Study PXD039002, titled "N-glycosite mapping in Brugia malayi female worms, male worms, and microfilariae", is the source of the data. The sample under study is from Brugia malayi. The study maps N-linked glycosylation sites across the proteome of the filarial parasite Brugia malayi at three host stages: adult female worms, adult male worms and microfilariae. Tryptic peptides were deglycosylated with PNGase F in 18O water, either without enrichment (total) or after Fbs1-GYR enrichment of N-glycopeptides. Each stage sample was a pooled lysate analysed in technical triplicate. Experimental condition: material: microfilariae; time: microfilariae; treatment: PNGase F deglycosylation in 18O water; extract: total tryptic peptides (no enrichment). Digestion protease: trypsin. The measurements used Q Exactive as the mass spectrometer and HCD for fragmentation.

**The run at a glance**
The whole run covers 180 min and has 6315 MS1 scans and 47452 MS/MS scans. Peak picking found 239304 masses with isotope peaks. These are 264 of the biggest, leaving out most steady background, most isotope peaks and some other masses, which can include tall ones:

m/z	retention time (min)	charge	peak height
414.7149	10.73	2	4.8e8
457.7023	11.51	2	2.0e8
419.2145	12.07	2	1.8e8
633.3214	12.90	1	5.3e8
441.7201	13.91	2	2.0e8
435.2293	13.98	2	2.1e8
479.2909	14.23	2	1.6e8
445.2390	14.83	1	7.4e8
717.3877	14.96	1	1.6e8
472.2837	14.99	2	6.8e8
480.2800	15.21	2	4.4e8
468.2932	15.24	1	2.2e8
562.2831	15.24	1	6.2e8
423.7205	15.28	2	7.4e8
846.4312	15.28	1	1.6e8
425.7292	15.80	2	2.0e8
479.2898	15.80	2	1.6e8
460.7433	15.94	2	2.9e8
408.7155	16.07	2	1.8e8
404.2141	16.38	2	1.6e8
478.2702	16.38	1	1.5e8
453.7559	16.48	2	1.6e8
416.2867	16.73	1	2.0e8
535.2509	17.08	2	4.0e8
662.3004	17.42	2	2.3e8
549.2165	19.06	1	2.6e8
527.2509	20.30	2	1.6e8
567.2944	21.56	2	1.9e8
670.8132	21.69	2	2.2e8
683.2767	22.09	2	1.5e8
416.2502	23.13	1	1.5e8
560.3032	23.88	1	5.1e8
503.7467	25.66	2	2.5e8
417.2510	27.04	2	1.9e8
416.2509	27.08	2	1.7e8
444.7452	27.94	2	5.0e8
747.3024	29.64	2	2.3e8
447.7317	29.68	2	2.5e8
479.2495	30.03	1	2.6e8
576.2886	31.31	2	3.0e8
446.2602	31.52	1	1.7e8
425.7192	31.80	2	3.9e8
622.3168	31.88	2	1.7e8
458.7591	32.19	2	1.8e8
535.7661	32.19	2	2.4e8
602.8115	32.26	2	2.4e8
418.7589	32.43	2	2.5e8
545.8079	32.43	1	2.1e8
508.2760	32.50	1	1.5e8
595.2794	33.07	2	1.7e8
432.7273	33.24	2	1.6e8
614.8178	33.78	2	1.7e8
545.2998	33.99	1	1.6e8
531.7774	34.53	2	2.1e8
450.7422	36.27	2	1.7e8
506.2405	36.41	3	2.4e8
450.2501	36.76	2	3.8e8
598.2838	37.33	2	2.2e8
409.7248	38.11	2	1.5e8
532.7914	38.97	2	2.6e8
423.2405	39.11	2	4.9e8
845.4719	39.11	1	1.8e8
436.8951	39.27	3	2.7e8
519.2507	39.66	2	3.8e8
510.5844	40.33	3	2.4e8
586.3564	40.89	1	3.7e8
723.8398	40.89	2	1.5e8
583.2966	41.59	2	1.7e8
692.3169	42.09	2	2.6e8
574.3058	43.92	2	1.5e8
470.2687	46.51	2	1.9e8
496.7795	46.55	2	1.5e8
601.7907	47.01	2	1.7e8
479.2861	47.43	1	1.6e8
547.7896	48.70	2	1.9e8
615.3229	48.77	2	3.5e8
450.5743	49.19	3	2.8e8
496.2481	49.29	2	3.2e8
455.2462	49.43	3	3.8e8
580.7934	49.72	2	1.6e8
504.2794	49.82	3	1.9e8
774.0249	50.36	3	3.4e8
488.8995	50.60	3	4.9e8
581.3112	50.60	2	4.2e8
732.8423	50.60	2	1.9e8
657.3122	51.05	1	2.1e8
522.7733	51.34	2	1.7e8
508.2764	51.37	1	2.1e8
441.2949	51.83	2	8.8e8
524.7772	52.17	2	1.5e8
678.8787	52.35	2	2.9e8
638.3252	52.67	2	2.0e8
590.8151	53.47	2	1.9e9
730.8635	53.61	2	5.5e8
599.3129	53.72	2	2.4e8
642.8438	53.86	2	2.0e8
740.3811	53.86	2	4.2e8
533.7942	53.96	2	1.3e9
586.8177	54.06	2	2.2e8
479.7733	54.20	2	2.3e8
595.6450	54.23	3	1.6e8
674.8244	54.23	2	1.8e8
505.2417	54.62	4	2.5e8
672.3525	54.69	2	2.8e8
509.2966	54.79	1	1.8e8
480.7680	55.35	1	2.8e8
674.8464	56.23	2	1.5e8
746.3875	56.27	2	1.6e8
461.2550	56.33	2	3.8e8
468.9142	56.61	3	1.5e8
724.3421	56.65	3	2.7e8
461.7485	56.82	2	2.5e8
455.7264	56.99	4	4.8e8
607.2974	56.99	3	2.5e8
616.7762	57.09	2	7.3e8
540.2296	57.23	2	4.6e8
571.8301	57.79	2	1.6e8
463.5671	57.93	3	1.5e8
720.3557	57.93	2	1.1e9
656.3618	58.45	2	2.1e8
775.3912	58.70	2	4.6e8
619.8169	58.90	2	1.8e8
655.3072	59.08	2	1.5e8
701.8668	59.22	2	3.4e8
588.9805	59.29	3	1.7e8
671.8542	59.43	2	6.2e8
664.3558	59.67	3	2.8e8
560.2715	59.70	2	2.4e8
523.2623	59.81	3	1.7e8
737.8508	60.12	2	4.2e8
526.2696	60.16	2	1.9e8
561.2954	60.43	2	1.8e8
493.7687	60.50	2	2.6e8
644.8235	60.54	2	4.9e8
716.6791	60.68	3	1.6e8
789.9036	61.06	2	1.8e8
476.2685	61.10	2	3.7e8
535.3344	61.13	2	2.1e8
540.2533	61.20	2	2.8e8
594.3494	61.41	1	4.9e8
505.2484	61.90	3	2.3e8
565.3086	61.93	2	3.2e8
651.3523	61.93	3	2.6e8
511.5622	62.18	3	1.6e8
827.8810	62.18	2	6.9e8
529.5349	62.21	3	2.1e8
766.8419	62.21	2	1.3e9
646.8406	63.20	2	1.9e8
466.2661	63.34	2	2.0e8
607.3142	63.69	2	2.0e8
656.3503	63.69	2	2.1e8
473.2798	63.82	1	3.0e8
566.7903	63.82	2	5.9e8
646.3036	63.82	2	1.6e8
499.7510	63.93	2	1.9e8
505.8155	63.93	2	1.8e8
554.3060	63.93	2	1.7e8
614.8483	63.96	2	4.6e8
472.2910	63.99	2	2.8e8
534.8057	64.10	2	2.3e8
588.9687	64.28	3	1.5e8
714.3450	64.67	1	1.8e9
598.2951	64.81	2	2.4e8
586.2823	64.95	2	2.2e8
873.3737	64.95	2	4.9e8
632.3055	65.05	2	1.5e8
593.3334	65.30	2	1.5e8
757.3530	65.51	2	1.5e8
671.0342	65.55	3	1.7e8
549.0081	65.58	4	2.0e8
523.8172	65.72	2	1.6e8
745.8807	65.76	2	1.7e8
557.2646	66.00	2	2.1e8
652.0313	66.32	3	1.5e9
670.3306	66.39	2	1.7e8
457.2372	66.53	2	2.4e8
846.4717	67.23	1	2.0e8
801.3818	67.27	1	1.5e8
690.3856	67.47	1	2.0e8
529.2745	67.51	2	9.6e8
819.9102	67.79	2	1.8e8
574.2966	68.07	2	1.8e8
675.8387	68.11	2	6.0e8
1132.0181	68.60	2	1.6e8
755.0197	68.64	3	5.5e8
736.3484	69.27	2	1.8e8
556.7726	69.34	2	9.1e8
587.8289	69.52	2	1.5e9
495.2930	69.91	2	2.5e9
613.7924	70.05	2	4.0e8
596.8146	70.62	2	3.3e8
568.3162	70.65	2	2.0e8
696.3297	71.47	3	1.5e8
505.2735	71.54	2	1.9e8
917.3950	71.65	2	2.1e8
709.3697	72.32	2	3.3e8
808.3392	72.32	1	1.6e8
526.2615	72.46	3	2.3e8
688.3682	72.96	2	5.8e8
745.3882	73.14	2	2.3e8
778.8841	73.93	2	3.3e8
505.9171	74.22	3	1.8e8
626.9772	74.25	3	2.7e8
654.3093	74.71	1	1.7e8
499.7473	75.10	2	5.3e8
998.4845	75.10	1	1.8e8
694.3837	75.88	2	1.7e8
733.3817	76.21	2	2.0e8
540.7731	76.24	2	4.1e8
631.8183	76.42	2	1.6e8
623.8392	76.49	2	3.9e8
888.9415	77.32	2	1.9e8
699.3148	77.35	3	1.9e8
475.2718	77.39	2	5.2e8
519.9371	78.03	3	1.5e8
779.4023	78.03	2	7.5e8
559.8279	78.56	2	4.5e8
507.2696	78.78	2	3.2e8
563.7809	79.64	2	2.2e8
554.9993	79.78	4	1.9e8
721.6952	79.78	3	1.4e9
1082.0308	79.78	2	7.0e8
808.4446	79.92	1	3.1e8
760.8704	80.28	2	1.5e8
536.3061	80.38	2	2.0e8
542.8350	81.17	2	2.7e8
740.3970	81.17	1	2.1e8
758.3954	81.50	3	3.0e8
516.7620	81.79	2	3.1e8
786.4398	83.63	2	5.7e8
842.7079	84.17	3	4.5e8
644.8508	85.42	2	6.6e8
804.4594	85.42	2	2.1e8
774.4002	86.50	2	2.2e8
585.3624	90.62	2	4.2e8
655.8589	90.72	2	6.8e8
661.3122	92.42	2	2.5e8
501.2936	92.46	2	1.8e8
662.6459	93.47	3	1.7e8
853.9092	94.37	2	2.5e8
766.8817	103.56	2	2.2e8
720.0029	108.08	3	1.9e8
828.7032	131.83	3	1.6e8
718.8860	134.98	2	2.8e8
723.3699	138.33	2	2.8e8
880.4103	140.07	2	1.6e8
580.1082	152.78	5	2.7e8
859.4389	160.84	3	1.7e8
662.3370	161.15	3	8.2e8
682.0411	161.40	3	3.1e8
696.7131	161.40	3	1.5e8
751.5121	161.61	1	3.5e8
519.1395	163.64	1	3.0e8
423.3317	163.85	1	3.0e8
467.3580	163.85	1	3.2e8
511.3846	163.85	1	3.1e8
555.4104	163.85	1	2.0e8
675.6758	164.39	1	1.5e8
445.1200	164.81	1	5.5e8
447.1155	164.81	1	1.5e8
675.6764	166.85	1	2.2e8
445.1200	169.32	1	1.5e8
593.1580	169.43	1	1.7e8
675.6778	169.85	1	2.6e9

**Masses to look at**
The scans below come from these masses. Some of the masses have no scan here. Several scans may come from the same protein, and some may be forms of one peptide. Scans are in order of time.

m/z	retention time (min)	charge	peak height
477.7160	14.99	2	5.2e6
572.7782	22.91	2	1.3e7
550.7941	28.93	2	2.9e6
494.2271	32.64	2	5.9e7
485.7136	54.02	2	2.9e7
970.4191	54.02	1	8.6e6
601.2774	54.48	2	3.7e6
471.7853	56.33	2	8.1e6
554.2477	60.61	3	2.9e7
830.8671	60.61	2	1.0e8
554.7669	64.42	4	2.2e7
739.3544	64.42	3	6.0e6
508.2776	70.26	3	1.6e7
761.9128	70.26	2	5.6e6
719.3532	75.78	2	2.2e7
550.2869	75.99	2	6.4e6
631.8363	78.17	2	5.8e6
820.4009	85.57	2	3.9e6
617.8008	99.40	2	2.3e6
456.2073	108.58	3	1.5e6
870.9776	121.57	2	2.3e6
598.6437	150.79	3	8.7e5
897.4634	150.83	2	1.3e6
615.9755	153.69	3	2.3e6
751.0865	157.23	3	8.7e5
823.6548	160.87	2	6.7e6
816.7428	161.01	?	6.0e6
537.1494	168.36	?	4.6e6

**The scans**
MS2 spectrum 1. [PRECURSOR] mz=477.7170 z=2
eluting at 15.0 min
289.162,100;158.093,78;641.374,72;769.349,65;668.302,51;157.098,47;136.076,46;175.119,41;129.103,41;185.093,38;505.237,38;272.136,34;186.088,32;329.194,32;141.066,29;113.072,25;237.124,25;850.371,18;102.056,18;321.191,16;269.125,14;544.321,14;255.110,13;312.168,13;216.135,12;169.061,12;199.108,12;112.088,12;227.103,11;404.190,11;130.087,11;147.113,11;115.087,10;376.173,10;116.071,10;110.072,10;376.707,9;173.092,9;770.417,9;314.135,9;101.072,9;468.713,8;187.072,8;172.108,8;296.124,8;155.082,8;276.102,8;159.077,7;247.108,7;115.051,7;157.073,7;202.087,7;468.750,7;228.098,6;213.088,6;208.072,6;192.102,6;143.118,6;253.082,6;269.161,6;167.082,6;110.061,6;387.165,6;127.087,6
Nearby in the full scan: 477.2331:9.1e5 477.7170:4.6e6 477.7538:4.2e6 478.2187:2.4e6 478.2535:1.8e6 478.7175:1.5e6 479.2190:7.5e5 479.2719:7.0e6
Peak annotations: y1 +R 175.119; y2 +N 289.162; y3 +D 404.190; y4 +T 505.237; y5 +Y 668.302; y6 +T 769.349; b2 +NA 186.088; y2-NH3 272.136; y3-NH3 387.165; y6-H2O 2+ 376.173; b2-NH3 169.061; b3-H2O 269.125; a2 158.093; precursor-H2O 2+ 468.713; int AT-H2O 155.082; int AT 173.092; immonium R-NH3 112.088; immonium Y 136.076
Sequence: NATYTDNR (prob. 0.99)

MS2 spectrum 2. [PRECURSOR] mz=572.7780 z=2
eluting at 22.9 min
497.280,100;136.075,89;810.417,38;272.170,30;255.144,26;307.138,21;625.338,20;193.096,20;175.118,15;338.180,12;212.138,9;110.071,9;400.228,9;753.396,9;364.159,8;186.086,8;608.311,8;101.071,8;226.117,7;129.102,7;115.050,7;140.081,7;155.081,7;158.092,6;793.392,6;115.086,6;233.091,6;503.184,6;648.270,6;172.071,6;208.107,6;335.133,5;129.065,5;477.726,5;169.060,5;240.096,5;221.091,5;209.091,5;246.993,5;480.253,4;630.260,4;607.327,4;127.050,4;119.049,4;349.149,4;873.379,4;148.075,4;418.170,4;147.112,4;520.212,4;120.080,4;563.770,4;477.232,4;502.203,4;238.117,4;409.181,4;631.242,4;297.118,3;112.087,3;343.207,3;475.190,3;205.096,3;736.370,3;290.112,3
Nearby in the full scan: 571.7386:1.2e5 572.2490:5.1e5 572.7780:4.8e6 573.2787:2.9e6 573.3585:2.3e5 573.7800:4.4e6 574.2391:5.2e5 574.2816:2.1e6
Peak annotations: y1 +R 175.118; y2 +P 272.170; y3 +A 343.207; y4 +G 400.228; y5 +P 497.280; y6 +Q 625.338; y7 +Q 753.396; y8 +G 810.417; b2 +GG 115.050; b3 +G 172.071; b4 +Y 335.133; b6 +GQ 520.212; b7 +Q 648.270; b10 +PGA 873.379; y1-NH3 158.092; y2-NH3 255.144; y5-NH3 480.253; y6-NH3 608.311; y7-NH3 736.370; y8-NH3 793.392; b6-H2O 502.203; b6-NH3 503.184; b7-H2O 630.260; b7-NH3 631.242; a4 307.138; precursor-H2O 2+ 563.770; int GA 129.065; int PG 155.081; int GQ 186.086; int GY-CO 193.096; int GY 221.091; int QP 226.117; int YGQ 349.149; immonium Q 101.071; immonium R-NH3 112.087; immonium Y 136.075
Sequence: GGGYGQQPGAPR (prob. 0.99)

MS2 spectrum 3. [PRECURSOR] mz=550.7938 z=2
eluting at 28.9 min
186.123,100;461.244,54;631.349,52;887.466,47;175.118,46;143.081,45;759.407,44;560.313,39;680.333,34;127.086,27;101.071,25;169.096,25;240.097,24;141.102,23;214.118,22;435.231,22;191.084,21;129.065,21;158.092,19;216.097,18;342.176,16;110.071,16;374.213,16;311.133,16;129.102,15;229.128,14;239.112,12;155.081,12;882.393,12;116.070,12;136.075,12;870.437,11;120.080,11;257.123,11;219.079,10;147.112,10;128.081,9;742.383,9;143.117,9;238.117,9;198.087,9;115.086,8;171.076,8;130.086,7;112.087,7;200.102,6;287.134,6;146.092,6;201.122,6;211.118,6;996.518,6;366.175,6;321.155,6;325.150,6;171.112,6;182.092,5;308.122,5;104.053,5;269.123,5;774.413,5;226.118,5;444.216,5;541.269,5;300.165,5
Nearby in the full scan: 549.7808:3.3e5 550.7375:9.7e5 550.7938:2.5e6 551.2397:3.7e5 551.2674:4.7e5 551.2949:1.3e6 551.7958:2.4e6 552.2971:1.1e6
Peak annotations: y1 +R 175.118; y4 +GAA 374.213; y5 +S 461.244; y6 +V 560.313; y7 +A 631.349; y8 +Q 759.407; y9 +Q 887.466; b2 +NV 214.118; b3 +Q 342.176; b5 +QA 541.269; y1-NH3 158.092; y2-NH3 229.128; y3-NH3 300.165; y5-NH3 444.216; y8-NH3 742.383; y9-NH3 870.437; y9-H2O 2+ 435.231; b3-NH3 325.150; a2 186.123; int AA-CO 115.086; int GA 129.065; int AA 143.081; int AV-CO 143.117; int AV 171.112; int SGA-H2O 198.087; int QA 200.102; int SGA 216.097; int QQ 257.123; int SGAA 287.134; immonium Q 101.071; immonium R-NH3 112.087
Sequence: NVQQAVSGAAR (prob. 0.99)

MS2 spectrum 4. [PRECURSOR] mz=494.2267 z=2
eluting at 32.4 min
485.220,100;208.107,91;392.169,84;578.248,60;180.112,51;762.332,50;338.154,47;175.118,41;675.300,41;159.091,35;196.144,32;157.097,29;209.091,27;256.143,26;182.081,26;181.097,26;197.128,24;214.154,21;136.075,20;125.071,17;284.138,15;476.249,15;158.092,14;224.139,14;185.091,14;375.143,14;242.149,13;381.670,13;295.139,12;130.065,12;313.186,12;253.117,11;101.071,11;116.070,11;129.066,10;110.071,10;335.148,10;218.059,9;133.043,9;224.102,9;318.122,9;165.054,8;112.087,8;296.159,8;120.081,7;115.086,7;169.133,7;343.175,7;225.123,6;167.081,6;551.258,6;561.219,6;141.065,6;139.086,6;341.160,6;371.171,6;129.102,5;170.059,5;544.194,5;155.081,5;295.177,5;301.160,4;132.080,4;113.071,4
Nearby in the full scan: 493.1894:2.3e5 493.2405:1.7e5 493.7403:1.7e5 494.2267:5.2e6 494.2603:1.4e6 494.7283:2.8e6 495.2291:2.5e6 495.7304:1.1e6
Peak annotations: y1 +R 175.118; y2 +C[Carbamidomethyl] 335.148; y3 +G 392.169; y4 +W 578.248; y5 +P 675.300; y5 2+ 338.154; y6 +S 762.332; y6 2+ 381.670; y1-NH3 158.092; y2-NH3 318.122; y3-NH3 375.143; y4-NH3 561.219; b2-H2O 208.107; b2-NH3 209.091; b3-H2O 295.139; a1 101.071; precursor-H2O 2+ 485.220; int PS-CO 157.097; int PS-H2O 167.081; int PS 185.091; int GC[Carbamidomethyl] 218.059; int PW-CO 256.143; int PW 284.138; int PWG 341.160; int SPW 371.171; immonium R-NH3 112.087; immonium C(cam) 133.043; immonium W 159.091
Sequence: QPSPWGC[Carbamidomethyl]R (prob. 0.99)

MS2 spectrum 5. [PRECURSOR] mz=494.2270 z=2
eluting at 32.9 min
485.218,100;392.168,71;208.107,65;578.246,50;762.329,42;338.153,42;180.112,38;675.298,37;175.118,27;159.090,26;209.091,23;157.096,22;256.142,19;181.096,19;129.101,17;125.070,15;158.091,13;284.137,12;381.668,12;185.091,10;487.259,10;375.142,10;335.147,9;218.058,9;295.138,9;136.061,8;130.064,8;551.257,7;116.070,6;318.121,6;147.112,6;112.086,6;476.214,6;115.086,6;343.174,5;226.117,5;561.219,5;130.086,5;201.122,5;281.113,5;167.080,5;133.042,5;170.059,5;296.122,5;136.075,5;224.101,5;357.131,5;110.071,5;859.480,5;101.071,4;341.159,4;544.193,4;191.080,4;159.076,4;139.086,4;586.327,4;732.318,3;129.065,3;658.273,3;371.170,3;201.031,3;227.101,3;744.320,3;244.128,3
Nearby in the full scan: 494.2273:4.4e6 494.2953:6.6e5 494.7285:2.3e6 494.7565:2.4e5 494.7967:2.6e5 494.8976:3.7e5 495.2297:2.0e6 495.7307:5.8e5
The same precursor as scan 4. The peaks in common include that scan's y1, y2, y3, y4, y5, y5 2+, y6 and y6 2+.
Peak annotations: y1 +R 175.118; y2 +C[Carbamidomethyl] 335.147; y3 +G 392.168; y4 +W 578.246; y5 +P 675.298; y5 2+ 338.153; y6 +S 762.329; y6 2+ 381.668; b2 +QP 226.117; y1-NH3 158.091; y2-NH3 318.121; y3-NH3 375.142; y4-NH3 561.219; y4-NH3 2+ 281.113; y5-NH3 658.273; y6-H2O 744.320; b2-H2O 208.107; b2-NH3 209.091; b3-H2O 295.138; b3-NH3 296.122; a1 101.071; precursor-H2O 2+ 485.218; int PS-CO 157.096; int PS-H2O 167.080; int PS 185.091; int GC[Carbamidomethyl] 218.058; int PW-CO 256.142; int PW 284.137; int PWG 341.159; int SPW 371.170; immonium R-NH3 112.086; immonium C(cam) 133.042; immonium W 159.090
Sequence: QPSPWGC[Carbamidomethyl]R (prob. 0.99)

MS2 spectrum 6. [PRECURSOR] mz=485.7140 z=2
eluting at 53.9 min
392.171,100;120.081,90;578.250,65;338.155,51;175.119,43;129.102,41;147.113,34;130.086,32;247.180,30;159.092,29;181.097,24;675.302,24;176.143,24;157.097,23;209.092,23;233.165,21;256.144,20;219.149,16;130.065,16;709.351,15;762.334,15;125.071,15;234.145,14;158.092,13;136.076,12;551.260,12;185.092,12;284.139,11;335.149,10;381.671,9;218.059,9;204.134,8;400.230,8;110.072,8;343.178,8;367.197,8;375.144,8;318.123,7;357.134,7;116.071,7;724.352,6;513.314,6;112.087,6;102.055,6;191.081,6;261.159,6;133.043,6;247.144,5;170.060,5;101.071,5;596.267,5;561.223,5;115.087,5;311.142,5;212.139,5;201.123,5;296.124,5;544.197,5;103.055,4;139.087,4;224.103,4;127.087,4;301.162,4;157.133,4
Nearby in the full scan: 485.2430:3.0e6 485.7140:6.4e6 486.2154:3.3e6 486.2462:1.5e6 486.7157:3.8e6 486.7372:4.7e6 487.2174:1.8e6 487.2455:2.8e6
Relative to scan 4, the neutral mass is about 17.03 Da lighter. Shared peaks include that scan's y1, y2, y3, y4, y5, y5 2+, y6 and y6 2+.
Peak annotations: y1 +R 175.119; y2 +C[Carbamidomethyl] 335.149; y3 +G 392.171; y4 +W 578.250; y5 +P 675.302; y5 2+ 338.155; y6 +S 762.334; y6 2+ 381.671; b2 +[Gln->pyro-Glu]-QP 209.092; b3 +S 296.124; y1-NH3 158.092; y2-NH3 318.123; y3-NH3 375.144; y4-NH3 561.223; b2-H2O 191.081; a2 181.097; int PS-CO 157.097; int PS 185.092; int GC[Carbamidomethyl] 218.059; int PW-CO 256.144; int PW 284.139; immonium Q 101.071; immonium R-NH3 112.087; immonium C(cam) 133.043; immonium W 159.092
Sequence: [Gln->pyro-Glu]-QPSPWGC[Carbamidomethyl]R (prob. 0.99)

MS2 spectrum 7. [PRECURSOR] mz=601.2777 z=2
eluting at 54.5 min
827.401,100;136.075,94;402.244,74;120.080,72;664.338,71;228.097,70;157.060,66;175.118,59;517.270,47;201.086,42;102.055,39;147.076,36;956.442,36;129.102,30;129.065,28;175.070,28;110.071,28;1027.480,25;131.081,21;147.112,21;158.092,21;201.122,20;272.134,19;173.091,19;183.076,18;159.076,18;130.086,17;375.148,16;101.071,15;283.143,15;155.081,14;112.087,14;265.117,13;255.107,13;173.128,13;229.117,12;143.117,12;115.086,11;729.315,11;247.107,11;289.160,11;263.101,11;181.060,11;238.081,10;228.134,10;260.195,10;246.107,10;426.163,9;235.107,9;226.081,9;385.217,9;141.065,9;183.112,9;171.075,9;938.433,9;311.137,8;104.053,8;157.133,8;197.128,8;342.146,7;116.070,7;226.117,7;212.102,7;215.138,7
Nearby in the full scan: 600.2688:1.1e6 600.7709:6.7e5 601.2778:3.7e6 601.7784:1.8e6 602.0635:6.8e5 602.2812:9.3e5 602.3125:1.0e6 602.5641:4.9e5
Peak annotations: y1 +R 175.118; y2 +N 289.160; y3 +L 402.244; y4 +D 517.270; y5 +F 664.338; y6 +Y 827.401; y7 +E 956.442; y8 +A 1027.480; b2 +SS 175.070; b3 +A 246.107; b4 +E 375.148; y1-NH3 158.092; y2-NH3 272.134; y3-NH3 385.217; y7-H2O 938.433; b2-H2O 157.060; b3-H2O 228.097; a2 147.076; int SA-CO 131.081; int SA-H2O 141.065; int SA 159.076; int AE-CO 173.091; int AE-H2O 183.076; int AE 201.086; int DL-CO 201.122; int LN 228.134; int DL 229.117; int FD-CO 235.107; int FD 263.101; int YF-CO 283.143; int YF 311.137; int YFD 426.163; immonium E 102.055; immonium R-NH3 112.087; immonium F 120.080; immonium Y 136.075
Sequence: SSAEYFDLNR (prob. 0.99)

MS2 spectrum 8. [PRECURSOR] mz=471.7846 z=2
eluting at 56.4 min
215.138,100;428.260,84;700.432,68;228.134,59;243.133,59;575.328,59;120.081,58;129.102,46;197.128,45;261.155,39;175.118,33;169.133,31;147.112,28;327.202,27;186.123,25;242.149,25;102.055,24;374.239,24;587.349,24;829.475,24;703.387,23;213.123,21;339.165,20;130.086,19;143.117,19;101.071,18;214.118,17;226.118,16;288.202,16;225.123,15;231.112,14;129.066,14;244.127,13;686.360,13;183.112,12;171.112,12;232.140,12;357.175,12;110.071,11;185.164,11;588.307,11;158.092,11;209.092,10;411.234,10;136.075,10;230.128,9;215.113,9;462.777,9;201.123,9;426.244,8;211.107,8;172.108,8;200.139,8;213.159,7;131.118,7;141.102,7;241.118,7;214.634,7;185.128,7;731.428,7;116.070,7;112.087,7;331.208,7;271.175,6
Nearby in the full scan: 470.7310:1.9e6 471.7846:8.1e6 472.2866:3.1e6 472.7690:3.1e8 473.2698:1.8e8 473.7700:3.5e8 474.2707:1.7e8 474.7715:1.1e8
Peak annotations: y1 +K 147.112; y2 +N 261.155; y3 +L 374.239; y5 +NV 587.349; y6 +I 700.432; y7 +E 829.475; b2 +LE 243.133; y1-H2O 129.102; y1-NH3 130.086; y2-NH3 244.127; b2-H2O 225.123; a2 215.138; precursor-H2O 2+ 462.777; int INV 327.202; int EIN-H2O 339.165; int EIN 357.175; immonium E 102.055
Sequence: LEINVLNK (prob. 0.90)

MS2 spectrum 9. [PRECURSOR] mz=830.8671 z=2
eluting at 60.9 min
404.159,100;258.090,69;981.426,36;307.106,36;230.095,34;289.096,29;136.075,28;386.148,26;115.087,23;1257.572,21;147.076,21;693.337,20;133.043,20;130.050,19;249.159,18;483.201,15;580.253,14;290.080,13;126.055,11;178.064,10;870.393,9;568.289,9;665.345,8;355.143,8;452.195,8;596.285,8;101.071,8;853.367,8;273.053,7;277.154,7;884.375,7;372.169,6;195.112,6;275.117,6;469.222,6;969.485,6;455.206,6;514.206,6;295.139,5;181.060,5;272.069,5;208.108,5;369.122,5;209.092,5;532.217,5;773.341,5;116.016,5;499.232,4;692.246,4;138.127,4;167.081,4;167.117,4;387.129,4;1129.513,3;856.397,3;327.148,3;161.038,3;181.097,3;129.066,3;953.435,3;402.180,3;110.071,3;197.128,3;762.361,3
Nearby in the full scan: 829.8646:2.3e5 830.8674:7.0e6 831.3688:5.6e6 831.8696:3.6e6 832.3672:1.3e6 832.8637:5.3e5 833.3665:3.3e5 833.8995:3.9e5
Peak annotations: y1 +Q 147.076; y2 +C[Carbamidomethyl] 307.106; y3 +P 404.159; y4 +Q 532.217; y5 +C[Carbamidomethyl] 692.246; b2 +YI 277.154; b7 856.397; b8 +I 969.485; b9 +C[Carbamidomethyl] 1129.513; b10 +Q 1257.572; y1-H2O 129.066; y1-NH3 130.050; y2-H2O 289.096; y2-NH3 290.080; y3-H2O 386.148; y3-NH3 387.129; y4-H2O 514.206; a2 249.159; int PPC[Carbamidomethyl] 355.143; int C[Carbamidomethyl]QI 402.180; int PPPC[Carbamidomethyl] 452.195; int PPC[Carbamidomethyl]Q 483.201; int PC[Carbamidomethyl]QI 499.232; int PPPC[Carbamidomethyl]Q 580.253; int PPC[Carbamidomethyl]QI 596.285; int PPPC[Carbamidomethyl]QI 693.337; immonium Q 101.071; immonium C(cam) 133.043; immonium Y 136.075
Sequence: YIPPPC[Carbamidomethyl]QIC[Carbamidomethyl]QPC[Carbamidomethyl]Q (prob. 0.99)

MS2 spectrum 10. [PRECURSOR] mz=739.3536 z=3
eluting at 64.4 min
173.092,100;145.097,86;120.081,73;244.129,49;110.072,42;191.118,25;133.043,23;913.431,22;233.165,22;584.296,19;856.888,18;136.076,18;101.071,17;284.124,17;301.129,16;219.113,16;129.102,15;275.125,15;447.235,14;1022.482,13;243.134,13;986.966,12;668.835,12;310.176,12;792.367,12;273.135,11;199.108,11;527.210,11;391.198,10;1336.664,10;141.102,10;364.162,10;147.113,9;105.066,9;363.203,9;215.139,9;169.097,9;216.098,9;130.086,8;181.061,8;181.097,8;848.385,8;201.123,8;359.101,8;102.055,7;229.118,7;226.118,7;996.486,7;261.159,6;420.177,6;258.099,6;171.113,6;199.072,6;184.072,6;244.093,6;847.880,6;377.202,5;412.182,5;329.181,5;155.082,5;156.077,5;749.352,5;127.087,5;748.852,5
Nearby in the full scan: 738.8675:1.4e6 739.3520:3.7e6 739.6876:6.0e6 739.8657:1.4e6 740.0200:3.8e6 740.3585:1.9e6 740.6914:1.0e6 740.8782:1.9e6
Peak annotations: y1 +K 147.113; y2 +Y 310.176; y3 +H 447.235; y4 +H 584.296; y11 1336.664; y11 2+ 668.835; y12 2+ +C[Carbamidomethyl] 748.852; y13 2+ +S 792.367; y14 2+ +E 856.888; y15 2+ +I 913.431; y16 2+ +F 986.966; y17 2+ +A 1022.482; b2 +TA 173.092; b3 +A 244.129; b4 +F 391.198; y1-H2O 129.102; y1-NH3 130.086; y14-H2O 2+ 847.880; b2-H2O 155.082; b3-H2O 226.118; a2 145.097; a4 363.203; int PA-CO 141.102; int PA 169.097; int AF-CO 191.118; int DI-CO 201.123; int IE-CO 215.139; int DQ-CO 216.098; int AF 219.113; int DI 229.118; int FI-CO 233.165; int IE 243.134; int DQ 244.093; int FI 261.159; int HY-CO 273.135; int HH 275.125; int PAD 284.124; int HY 301.129; int PADQ 412.182; int PADQD 527.210; immonium Q 101.071; immonium E 102.055; immonium H 110.072; immonium F 120.081; immonium C(cam) 133.043; immonium Y 136.076; y12 2+ M+1 749.352; y14-H2O 2+ M+1 848.385
Sequence: TAAFIESC[Carbamidomethyl]PADQDILHHYK (prob. 0.99)

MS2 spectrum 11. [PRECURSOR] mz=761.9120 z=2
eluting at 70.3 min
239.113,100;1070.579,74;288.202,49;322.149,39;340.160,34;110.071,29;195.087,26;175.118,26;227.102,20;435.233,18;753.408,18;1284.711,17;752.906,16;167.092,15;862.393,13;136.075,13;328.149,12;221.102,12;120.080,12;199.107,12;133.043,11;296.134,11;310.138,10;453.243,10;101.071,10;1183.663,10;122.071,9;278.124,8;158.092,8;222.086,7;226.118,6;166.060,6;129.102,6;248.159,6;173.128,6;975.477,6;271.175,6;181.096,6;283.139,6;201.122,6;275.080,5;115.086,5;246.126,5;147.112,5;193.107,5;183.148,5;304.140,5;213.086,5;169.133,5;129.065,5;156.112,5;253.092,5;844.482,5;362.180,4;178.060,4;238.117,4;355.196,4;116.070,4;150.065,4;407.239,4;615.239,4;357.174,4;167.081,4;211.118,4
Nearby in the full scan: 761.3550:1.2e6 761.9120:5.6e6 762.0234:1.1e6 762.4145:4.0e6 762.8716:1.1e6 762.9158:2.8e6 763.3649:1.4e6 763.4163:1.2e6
Peak annotations: y1 +R 175.118; y2 +I 288.202; y7 844.482; y9 +PE 1070.579; y10 +I 1183.663; y11 +T 1284.711; b2 +TH 239.113; b3 +T 340.160; b4 +I 453.243; y1-NH3 158.092; y2-NH3 271.175; b2-H2O 221.102; b3-H2O 322.149; b4-H2O 435.233; a2 211.118; precursor-H2O 2+ 752.906; int TV-CO 173.128; int PE-CO 199.107; int TV 201.122; int PE 227.102; int PET-H2O 310.138; int PET 328.149; int LQD 357.174; immonium Q 101.071; immonium H 110.071; precursor-H2O 2+ M+1 753.408
Sequence: THTIPETVLQDIR (prob. 0.99)

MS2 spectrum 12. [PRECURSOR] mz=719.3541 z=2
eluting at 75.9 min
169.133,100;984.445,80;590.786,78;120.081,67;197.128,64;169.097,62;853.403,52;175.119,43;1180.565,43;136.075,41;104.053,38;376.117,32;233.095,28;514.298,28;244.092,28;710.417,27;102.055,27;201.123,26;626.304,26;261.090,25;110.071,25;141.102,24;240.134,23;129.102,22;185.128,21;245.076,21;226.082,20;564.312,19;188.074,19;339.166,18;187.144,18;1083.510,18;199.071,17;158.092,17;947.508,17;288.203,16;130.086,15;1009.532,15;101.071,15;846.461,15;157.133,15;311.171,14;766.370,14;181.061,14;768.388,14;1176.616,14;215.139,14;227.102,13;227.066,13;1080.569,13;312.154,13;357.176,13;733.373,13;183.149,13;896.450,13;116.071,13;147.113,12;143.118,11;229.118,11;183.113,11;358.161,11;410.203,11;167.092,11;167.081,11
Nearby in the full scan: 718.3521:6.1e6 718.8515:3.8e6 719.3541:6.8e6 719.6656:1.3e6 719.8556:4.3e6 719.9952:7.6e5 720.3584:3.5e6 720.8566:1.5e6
Peak annotations: y1 +R 175.119; y4 +ELF 564.312; y6 +SD 766.370; y7 +S 853.403; y8 +M 984.445; y9 +V 1083.510; y10 +P 1180.565; y10 2+ 590.786; y11 2+ +A 626.304; y1-NH3 158.092; b2-H2O 169.097; b3-H2O 240.134; int DEL 358.161; immonium E 102.055; immonium M 104.053; immonium F 120.081
Sequence: VSAPVMSSDELFR (prob. 0.99)
Further peaks fit a co-eluting peptide: ENLALQLESTYR, charge 2, m/z 718.88; its peaks: b2 244.092; b3 357.176; y6 768.388; y7 896.450; y8 1009.532; y9 1080.569

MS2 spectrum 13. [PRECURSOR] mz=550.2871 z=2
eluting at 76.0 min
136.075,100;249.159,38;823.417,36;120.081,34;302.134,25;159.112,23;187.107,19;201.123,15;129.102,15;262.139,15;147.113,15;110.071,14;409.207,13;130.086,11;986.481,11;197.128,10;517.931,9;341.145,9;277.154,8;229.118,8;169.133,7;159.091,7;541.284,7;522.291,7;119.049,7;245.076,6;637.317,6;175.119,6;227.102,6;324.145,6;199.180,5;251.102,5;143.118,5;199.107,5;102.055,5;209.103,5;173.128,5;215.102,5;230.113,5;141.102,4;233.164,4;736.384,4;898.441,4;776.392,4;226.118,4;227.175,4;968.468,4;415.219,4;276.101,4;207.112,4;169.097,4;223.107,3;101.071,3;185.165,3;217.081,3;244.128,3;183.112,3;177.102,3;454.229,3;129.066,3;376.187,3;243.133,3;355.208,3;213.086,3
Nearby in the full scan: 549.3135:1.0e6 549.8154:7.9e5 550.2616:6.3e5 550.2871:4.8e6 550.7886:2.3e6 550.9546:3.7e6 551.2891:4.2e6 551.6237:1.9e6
Peak annotations: y1 +K 147.113; y2 +D 262.139; y3 +F 409.207; y4 +L 522.291; y5 +D 637.317; y6 +V 736.384; y7 +S 823.417; y8 +Y 986.481; b2 +IY 277.154; y1-H2O 129.102; y1-NH3 130.086; y2-H2O 244.128; y8-H2O 968.468; a2 249.159; precursor-H2O 2+ 541.284; int SV-CO 159.112; int SV-H2O 169.097; int SV 187.107; int DL-CO 201.123; int VD 215.102; int YS-CO 223.107; int DL 229.118; int YS 251.102; int SVD 302.134; int DLF 376.187; int SVDL 415.219; immonium F 120.081; immonium Y 136.075
Sequence: IYSVDLFDK (prob. 0.99)

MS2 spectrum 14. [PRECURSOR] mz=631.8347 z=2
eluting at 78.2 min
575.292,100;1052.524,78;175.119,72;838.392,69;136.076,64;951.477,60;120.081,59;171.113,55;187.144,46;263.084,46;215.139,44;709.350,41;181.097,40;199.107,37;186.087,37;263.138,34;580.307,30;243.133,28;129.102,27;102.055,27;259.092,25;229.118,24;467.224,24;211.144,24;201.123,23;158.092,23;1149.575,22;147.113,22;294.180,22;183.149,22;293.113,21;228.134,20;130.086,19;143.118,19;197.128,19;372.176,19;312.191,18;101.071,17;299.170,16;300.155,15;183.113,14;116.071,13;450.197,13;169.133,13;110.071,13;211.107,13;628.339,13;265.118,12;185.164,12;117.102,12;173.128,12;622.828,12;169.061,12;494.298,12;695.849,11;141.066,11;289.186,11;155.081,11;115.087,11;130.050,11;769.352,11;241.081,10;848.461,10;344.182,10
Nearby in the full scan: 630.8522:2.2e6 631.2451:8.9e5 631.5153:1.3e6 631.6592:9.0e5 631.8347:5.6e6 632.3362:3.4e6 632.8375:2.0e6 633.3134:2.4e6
Peak annotations: y1 +R 175.119; y3 +YE 467.224; y4 +I 580.307; y5 +E 709.350; y6 +E 838.392; y7 +L 951.477; y8 +T 1052.524; y9 +P 1149.575; y9 2+ 575.292; b2 +IP 211.144; b3 +T 312.191; y1-NH3 158.092; y3-NH3 450.197; b3-H2O 294.180; a2 183.149; precursor-H2O 2+ 622.828; int PT-CO 171.113; int PT-H2O 181.097; int TL-CO 187.144; int TL-H2O 197.128; int PT 199.107; int TL 215.139; int EE-H2O 241.081; int LE 243.133; int EE 259.092; int YE-CO 265.118; int YE 293.113; int TLE 344.182; int LEE 372.176; immonium E 102.055; immonium Y 136.076
Sequence: IPTLEEIYER (prob. 0.99)

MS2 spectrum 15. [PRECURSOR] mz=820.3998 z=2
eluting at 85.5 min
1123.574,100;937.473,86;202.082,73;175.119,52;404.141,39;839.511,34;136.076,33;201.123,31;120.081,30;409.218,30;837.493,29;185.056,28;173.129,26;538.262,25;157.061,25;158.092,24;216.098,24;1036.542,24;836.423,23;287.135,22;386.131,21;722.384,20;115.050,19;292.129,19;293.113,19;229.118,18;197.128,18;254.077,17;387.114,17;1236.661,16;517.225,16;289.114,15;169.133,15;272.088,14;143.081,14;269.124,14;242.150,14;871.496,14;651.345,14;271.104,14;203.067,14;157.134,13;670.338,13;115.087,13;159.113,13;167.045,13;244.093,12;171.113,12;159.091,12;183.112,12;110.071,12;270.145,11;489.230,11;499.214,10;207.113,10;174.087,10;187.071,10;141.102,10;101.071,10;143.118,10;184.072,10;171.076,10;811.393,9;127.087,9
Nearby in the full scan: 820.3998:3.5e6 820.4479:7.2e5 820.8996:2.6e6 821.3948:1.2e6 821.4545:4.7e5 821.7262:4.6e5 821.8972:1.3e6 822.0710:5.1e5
Peak annotations: y1 +R 175.119; y3 +SF 409.218; y4 +E 538.262; y5 +I 651.345; y6 +A 722.384; y7 +N 836.423; y8 +T 937.473; y9 +V 1036.542; y10 +S 1123.574; y11 +I 1236.661; b2 +SN 202.082; b3 +S 289.114; b4 +D 404.141; b5 +I 517.225; y1-NH3 158.092; b2-H2O 184.072; b2-NH3 185.056; b3-H2O 271.104; b3-NH3 272.088; b4-H2O 386.131; b4-NH3 387.114; b5-H2O 499.214; a2 174.087; a5 489.230; precursor-H2O 2+ 811.393; int IS-CO 173.129; int IS-H2O 183.112; int IS 201.123; int SD 203.067; int TN 216.098; int DI 229.118; int TNA-H2O 269.124; int TNA 287.135; immonium F 120.081
Sequence: SNSDISVTNAIESFR (prob. 0.99)

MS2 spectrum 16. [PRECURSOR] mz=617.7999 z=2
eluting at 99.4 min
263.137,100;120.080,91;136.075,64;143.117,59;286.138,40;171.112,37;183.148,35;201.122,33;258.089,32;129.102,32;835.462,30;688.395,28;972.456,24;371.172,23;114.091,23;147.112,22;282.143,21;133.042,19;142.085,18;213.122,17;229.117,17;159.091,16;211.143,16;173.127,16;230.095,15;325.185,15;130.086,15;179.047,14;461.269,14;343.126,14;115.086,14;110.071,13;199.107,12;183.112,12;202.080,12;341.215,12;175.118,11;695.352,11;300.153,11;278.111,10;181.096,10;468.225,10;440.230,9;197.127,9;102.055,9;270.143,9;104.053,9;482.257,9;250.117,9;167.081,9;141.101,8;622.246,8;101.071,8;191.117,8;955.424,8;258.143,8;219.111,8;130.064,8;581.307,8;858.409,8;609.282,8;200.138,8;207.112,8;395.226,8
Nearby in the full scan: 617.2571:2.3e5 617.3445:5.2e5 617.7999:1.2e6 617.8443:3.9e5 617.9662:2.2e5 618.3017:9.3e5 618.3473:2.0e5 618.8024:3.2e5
Peak annotations: y2 +PF 263.137; b2 +LP 211.143; b3 +C[Carbamidomethyl] 371.172; b4 +P 468.225; b5 +I 581.307; b6 +N 695.352; b7 +Y 858.409; b8 +N 972.456; b8-NH3 955.424; a2 183.148; a4 440.230; precursor-NH3 2+ 609.282; int PIN 325.185; immonium F 120.080; immonium C(cam) 133.042; immonium Y 136.075
Sequence: LPC[Carbamidomethyl]PINYNPF (prob. 0.99)

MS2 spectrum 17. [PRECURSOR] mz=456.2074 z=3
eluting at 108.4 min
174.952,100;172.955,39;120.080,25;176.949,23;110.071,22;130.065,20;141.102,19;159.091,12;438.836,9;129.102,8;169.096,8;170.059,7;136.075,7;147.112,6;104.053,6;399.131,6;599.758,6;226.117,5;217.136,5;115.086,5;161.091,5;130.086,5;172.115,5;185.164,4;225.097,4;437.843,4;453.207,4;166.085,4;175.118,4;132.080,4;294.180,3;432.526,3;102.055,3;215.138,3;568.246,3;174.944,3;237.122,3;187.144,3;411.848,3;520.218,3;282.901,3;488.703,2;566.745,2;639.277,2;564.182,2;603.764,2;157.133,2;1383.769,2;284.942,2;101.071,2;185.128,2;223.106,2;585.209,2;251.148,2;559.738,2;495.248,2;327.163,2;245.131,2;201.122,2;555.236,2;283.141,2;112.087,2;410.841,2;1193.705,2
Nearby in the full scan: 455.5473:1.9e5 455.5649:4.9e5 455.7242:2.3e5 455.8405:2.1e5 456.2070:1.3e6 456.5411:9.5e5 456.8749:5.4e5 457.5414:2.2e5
Peak annotations: -
Sequence: not identified

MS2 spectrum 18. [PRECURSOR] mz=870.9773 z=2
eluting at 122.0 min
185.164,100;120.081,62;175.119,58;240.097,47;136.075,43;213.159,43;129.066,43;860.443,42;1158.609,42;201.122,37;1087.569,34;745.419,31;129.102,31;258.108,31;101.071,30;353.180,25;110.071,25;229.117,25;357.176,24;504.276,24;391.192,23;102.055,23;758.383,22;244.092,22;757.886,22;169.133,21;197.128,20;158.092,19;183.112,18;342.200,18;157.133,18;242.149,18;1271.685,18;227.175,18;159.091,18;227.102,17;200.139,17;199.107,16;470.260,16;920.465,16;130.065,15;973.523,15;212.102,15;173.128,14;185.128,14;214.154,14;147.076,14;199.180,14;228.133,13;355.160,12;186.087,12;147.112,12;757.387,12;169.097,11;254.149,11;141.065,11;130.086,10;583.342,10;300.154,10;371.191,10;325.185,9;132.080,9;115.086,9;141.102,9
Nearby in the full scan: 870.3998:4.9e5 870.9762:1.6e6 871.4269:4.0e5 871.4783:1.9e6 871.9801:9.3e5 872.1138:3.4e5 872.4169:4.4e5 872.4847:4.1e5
Peak annotations: y1 +R 175.119; y3 +SE 391.192; y4 +L 504.276; y6 +QL 745.419; y7 +D 860.443; y8 +I 973.523; y9 +N 1087.569; y10 +A 1158.609; y11 +L 1271.685; b2 +LV 213.159; b3 +E 342.200; b4 +Q 470.260; b5 +L 583.342; y1-NH3 158.092; a2 185.164; int EQL-H2O 353.180; int VEQ 357.176; int EQL 371.191; immonium Q 101.071; immonium E 102.055
Sequence: LVEQLANIDQLLSER (prob. 0.99)

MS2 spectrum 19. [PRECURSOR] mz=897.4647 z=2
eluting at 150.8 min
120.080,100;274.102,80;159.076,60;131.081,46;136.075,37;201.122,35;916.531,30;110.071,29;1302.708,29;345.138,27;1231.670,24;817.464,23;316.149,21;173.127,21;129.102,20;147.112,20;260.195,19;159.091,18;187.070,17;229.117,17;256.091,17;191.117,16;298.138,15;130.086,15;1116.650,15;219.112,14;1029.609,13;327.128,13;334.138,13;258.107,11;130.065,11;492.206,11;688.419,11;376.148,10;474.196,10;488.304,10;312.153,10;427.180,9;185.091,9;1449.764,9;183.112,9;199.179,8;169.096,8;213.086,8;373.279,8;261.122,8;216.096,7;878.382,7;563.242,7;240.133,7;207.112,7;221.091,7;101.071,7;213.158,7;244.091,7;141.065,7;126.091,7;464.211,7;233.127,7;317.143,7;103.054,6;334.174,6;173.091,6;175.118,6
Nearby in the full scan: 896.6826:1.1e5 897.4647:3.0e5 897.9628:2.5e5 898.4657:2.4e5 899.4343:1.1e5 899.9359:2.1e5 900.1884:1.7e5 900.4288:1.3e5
Peak annotations: y1 +K 147.112; y2 +L 260.195; y3 +I 373.279; y4 +D 488.304; y6 +SL 688.419; y7 +E 817.464; y8 +V 916.531; y9 +L 1029.609; y10 +S 1116.650; y11 +D 1231.670; y12 +A 1302.708; y13 +F 1449.764; b2 +SA 159.076; b3 +D 274.102; b4 +A 345.138; b5 +F 492.206; b6 +A 563.242; b9 +DSL 878.382; y1-H2O 129.102; y1-NH3 130.086; b2-H2O 141.065; b3-H2O 256.091; b4-H2O 327.128; b5-H2O 474.196; a2 131.081; a4 317.143; a5 464.211; int SL-CO 173.127; int SL-H2O 183.112; int AD 187.070; int AF-CO 191.117; int SL 201.122; int LV 213.158; int AF 219.112; int VE 229.117; int ADA 258.107; int DSL-H2O 298.138; int DSL 316.149; int DAF 334.138; immonium F 120.080
Sequence: SADAFADSLVESLDILK (prob. 0.99)

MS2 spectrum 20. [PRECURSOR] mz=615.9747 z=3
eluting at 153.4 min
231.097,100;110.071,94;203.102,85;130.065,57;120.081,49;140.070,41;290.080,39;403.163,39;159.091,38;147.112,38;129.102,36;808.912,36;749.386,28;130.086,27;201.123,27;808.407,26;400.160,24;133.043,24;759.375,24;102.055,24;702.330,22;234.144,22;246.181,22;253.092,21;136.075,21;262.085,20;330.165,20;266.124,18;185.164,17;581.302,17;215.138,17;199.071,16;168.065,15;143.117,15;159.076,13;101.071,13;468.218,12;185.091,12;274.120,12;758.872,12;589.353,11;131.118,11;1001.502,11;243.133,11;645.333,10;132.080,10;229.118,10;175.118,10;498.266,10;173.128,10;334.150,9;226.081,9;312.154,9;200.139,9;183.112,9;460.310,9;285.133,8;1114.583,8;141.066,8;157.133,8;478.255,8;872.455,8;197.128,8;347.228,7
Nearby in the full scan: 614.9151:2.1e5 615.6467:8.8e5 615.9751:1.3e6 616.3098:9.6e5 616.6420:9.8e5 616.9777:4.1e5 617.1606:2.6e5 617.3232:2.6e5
Peak annotations: y1 +K 147.112; y2 +V 246.181; y4 +HD 498.266; y5 +F 645.333; y7 +NI 872.455; y8 +E 1001.502; y9 +L 1114.583; y11 2+ +C[Carbamidomethyl]E 702.330; y12 2+ +I 758.872; y13 2+ +V 808.407; b2 +TE 231.097; b3 +V 330.165; y1-H2O 129.102; y1-NH3 130.086; b3-H2O 312.154; a2 203.102; int FHD 400.160; int IC[Carbamidomethyl]E 403.163; immonium E 102.055; immonium H 110.071; immonium F 120.081; immonium C(cam) 133.043; y13 2+ M+1 808.912
Sequence: TEVIC[Carbamidomethyl]ELENIFHDVK (prob. 0.98)

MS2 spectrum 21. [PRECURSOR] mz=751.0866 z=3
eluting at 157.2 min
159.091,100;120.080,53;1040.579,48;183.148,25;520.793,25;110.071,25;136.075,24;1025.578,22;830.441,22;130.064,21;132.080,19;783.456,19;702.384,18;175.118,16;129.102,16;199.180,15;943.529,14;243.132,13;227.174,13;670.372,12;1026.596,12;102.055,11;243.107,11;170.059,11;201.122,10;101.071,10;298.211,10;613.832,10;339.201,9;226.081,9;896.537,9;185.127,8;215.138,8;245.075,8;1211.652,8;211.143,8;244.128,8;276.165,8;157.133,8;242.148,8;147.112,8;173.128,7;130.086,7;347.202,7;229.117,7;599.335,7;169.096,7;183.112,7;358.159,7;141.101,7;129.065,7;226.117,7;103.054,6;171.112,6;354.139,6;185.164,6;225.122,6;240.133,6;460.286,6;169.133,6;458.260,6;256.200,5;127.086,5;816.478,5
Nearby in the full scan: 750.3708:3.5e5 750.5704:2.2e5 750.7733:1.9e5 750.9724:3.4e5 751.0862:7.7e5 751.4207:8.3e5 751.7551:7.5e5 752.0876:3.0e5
Peak annotations: y1 +R 175.118; y2 +T 276.165; y3 +A 347.202; y4 +L 460.286; y6 +NQ 702.384; y7 +Q 830.441; y8 +I 943.529; y9 +P 1040.579; y9 2+ 520.793; y10 2+ +W 613.832; b2 +KD 244.128; b5 +EIL 599.335; b6 +A 670.372; b7 +I 783.456; b8 +L 896.537; b9 +E 1025.578; b10 +W 1211.652; b2-H2O 226.117; int LA-CO 157.133; int PI-CO 183.148; int LA 185.127; int IL-CO 199.180; int PI 211.143; int EI-CO 215.138; int EI-H2O 225.122; int IL 227.174; int IQ 242.148; int QN 243.107; int EI 243.132; int DE 245.075; int ILA 298.211; int PIQ 339.201; int DEI 358.159; immonium Q 101.071; immonium E 102.055; immonium W 159.091
Sequence: KDEILAILEWPIQNQLATR (prob. 0.99)

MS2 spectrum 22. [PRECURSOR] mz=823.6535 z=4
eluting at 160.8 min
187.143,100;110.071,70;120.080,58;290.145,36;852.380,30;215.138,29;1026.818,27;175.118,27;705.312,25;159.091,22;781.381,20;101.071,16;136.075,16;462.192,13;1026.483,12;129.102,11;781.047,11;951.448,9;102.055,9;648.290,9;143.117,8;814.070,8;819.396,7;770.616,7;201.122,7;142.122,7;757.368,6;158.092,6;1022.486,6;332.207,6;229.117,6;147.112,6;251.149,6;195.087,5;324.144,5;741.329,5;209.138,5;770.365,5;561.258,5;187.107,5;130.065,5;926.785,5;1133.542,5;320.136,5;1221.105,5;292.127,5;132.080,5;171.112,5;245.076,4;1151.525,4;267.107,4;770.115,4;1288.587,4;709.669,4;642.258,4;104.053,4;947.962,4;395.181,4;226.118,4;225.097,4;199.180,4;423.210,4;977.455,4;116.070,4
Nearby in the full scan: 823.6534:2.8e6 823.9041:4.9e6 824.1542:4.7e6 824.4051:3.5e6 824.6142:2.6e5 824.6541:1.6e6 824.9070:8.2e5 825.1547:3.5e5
Peak annotations: -
Sequence: unassigned

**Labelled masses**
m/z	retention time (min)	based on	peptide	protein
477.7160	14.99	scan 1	NATYTDNR	bma-exc-4
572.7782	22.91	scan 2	GGGYGQQPGAPR	Bm8725 (Q6RCM3)
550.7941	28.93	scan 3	NVQQAVSGAAR	Bma-scm-1
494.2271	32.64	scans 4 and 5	QPSPWGC[Carbamidomethyl]R	Bm8725 (Q6RCM3)
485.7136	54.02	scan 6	[Gln->pyro-Glu]-QPSPWGC[Carbamidomethyl]R	Bm8725 (Q6RCM3)
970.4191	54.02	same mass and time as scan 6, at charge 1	[Gln->pyro-Glu]-QPSPWGC[Carbamidomethyl]R	Bm8725 (Q6RCM3)
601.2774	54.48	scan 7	SSAEYFDLNR	Bma-cpt-2
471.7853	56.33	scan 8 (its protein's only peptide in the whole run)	LEINVLNK	Bma-tag-172 (rests on one peptide)
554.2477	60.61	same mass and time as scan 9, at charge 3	YIPPPC[Carbamidomethyl]QIC[Carbamidomethyl]QPC[Carbamidomethyl]Q	Bm8725 (Q6RCM3)
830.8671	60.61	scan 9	YIPPPC[Carbamidomethyl]QIC[Carbamidomethyl]QPC[Carbamidomethyl]Q	Bm8725 (Q6RCM3)
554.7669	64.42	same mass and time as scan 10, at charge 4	TAAFIESC[Carbamidomethyl]PADQDILHHYK	bma-exc-4
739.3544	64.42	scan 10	TAAFIESC[Carbamidomethyl]PADQDILHHYK	bma-exc-4
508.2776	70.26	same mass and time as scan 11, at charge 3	THTIPETVLQDIR	bma-exc-4
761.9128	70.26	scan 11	THTIPETVLQDIR	bma-exc-4
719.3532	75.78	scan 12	VSAPVMSSDELFR	Bma-scm-1
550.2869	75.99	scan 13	IYSVDLFDK	Bma-cpt-2
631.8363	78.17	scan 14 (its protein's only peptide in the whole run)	IPTLEEIYER	Bm11081 (A0A0I9R351) (rests on one peptide)
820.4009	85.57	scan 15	SNSDISVTNAIESFR	Bm9779 (A0A0H5S6C4)
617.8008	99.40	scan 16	LPC[Carbamidomethyl]PINYNPF	Bma-cpt-2
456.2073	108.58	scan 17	not assigned	-
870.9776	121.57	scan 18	LVEQLANIDQLLSER	bma-exc-4
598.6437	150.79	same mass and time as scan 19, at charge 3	SADAFADSLVESLDILK	Bma-cpt-2
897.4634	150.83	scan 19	SADAFADSLVESLDILK	Bma-cpt-2
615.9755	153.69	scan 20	TEVIC[Carbamidomethyl]ELENIFHDVK	Bm9779 (A0A0H5S6C4)
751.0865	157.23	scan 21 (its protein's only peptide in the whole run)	KDEILAILEWPIQNQLATR	SSD domain-containing protein (A0A4E9F2I9) (rests on one peptide)
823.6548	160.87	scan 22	not assigned	-
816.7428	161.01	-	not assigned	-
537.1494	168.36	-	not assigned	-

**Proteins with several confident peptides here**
- Scans 1, 10, 11 and 18: 4 peptides of Bm10378 (bma-exc-4, A0A0J9XYJ1). These scans cover residues 90-97, 168-182, 235-253 and 272-284 of its 291 residues.
- Scans 2, 4, 5, 6 and 9: 3 peptides of Bm8725 (Bm8725, Q6RCM3). These scans cover residues 22-33, 137-144 and 149-161 of its 161 residues.
- Scans 3 and 12: 2 peptides of Secretory carrier-associated membrane protein (Bma-scm-1, A0A0I9N795). These scans cover residues 60-72 and 302-312 of its 332 residues.
- Scans 7, 13, 16 and 19: 4 peptides of Choline/Carnitine o-acyltransferase family protein (Bma-cpt-2, A0A4E9FGC1). These scans cover residues 123-132, 249-257, 446-455 and 630-646 of its 652 residues.
- Scans 15 and 20: 2 peptides of Bm9779 (Bm9779, A0A0H5S6C4). These scans cover residues 129-158 of its 335 residues.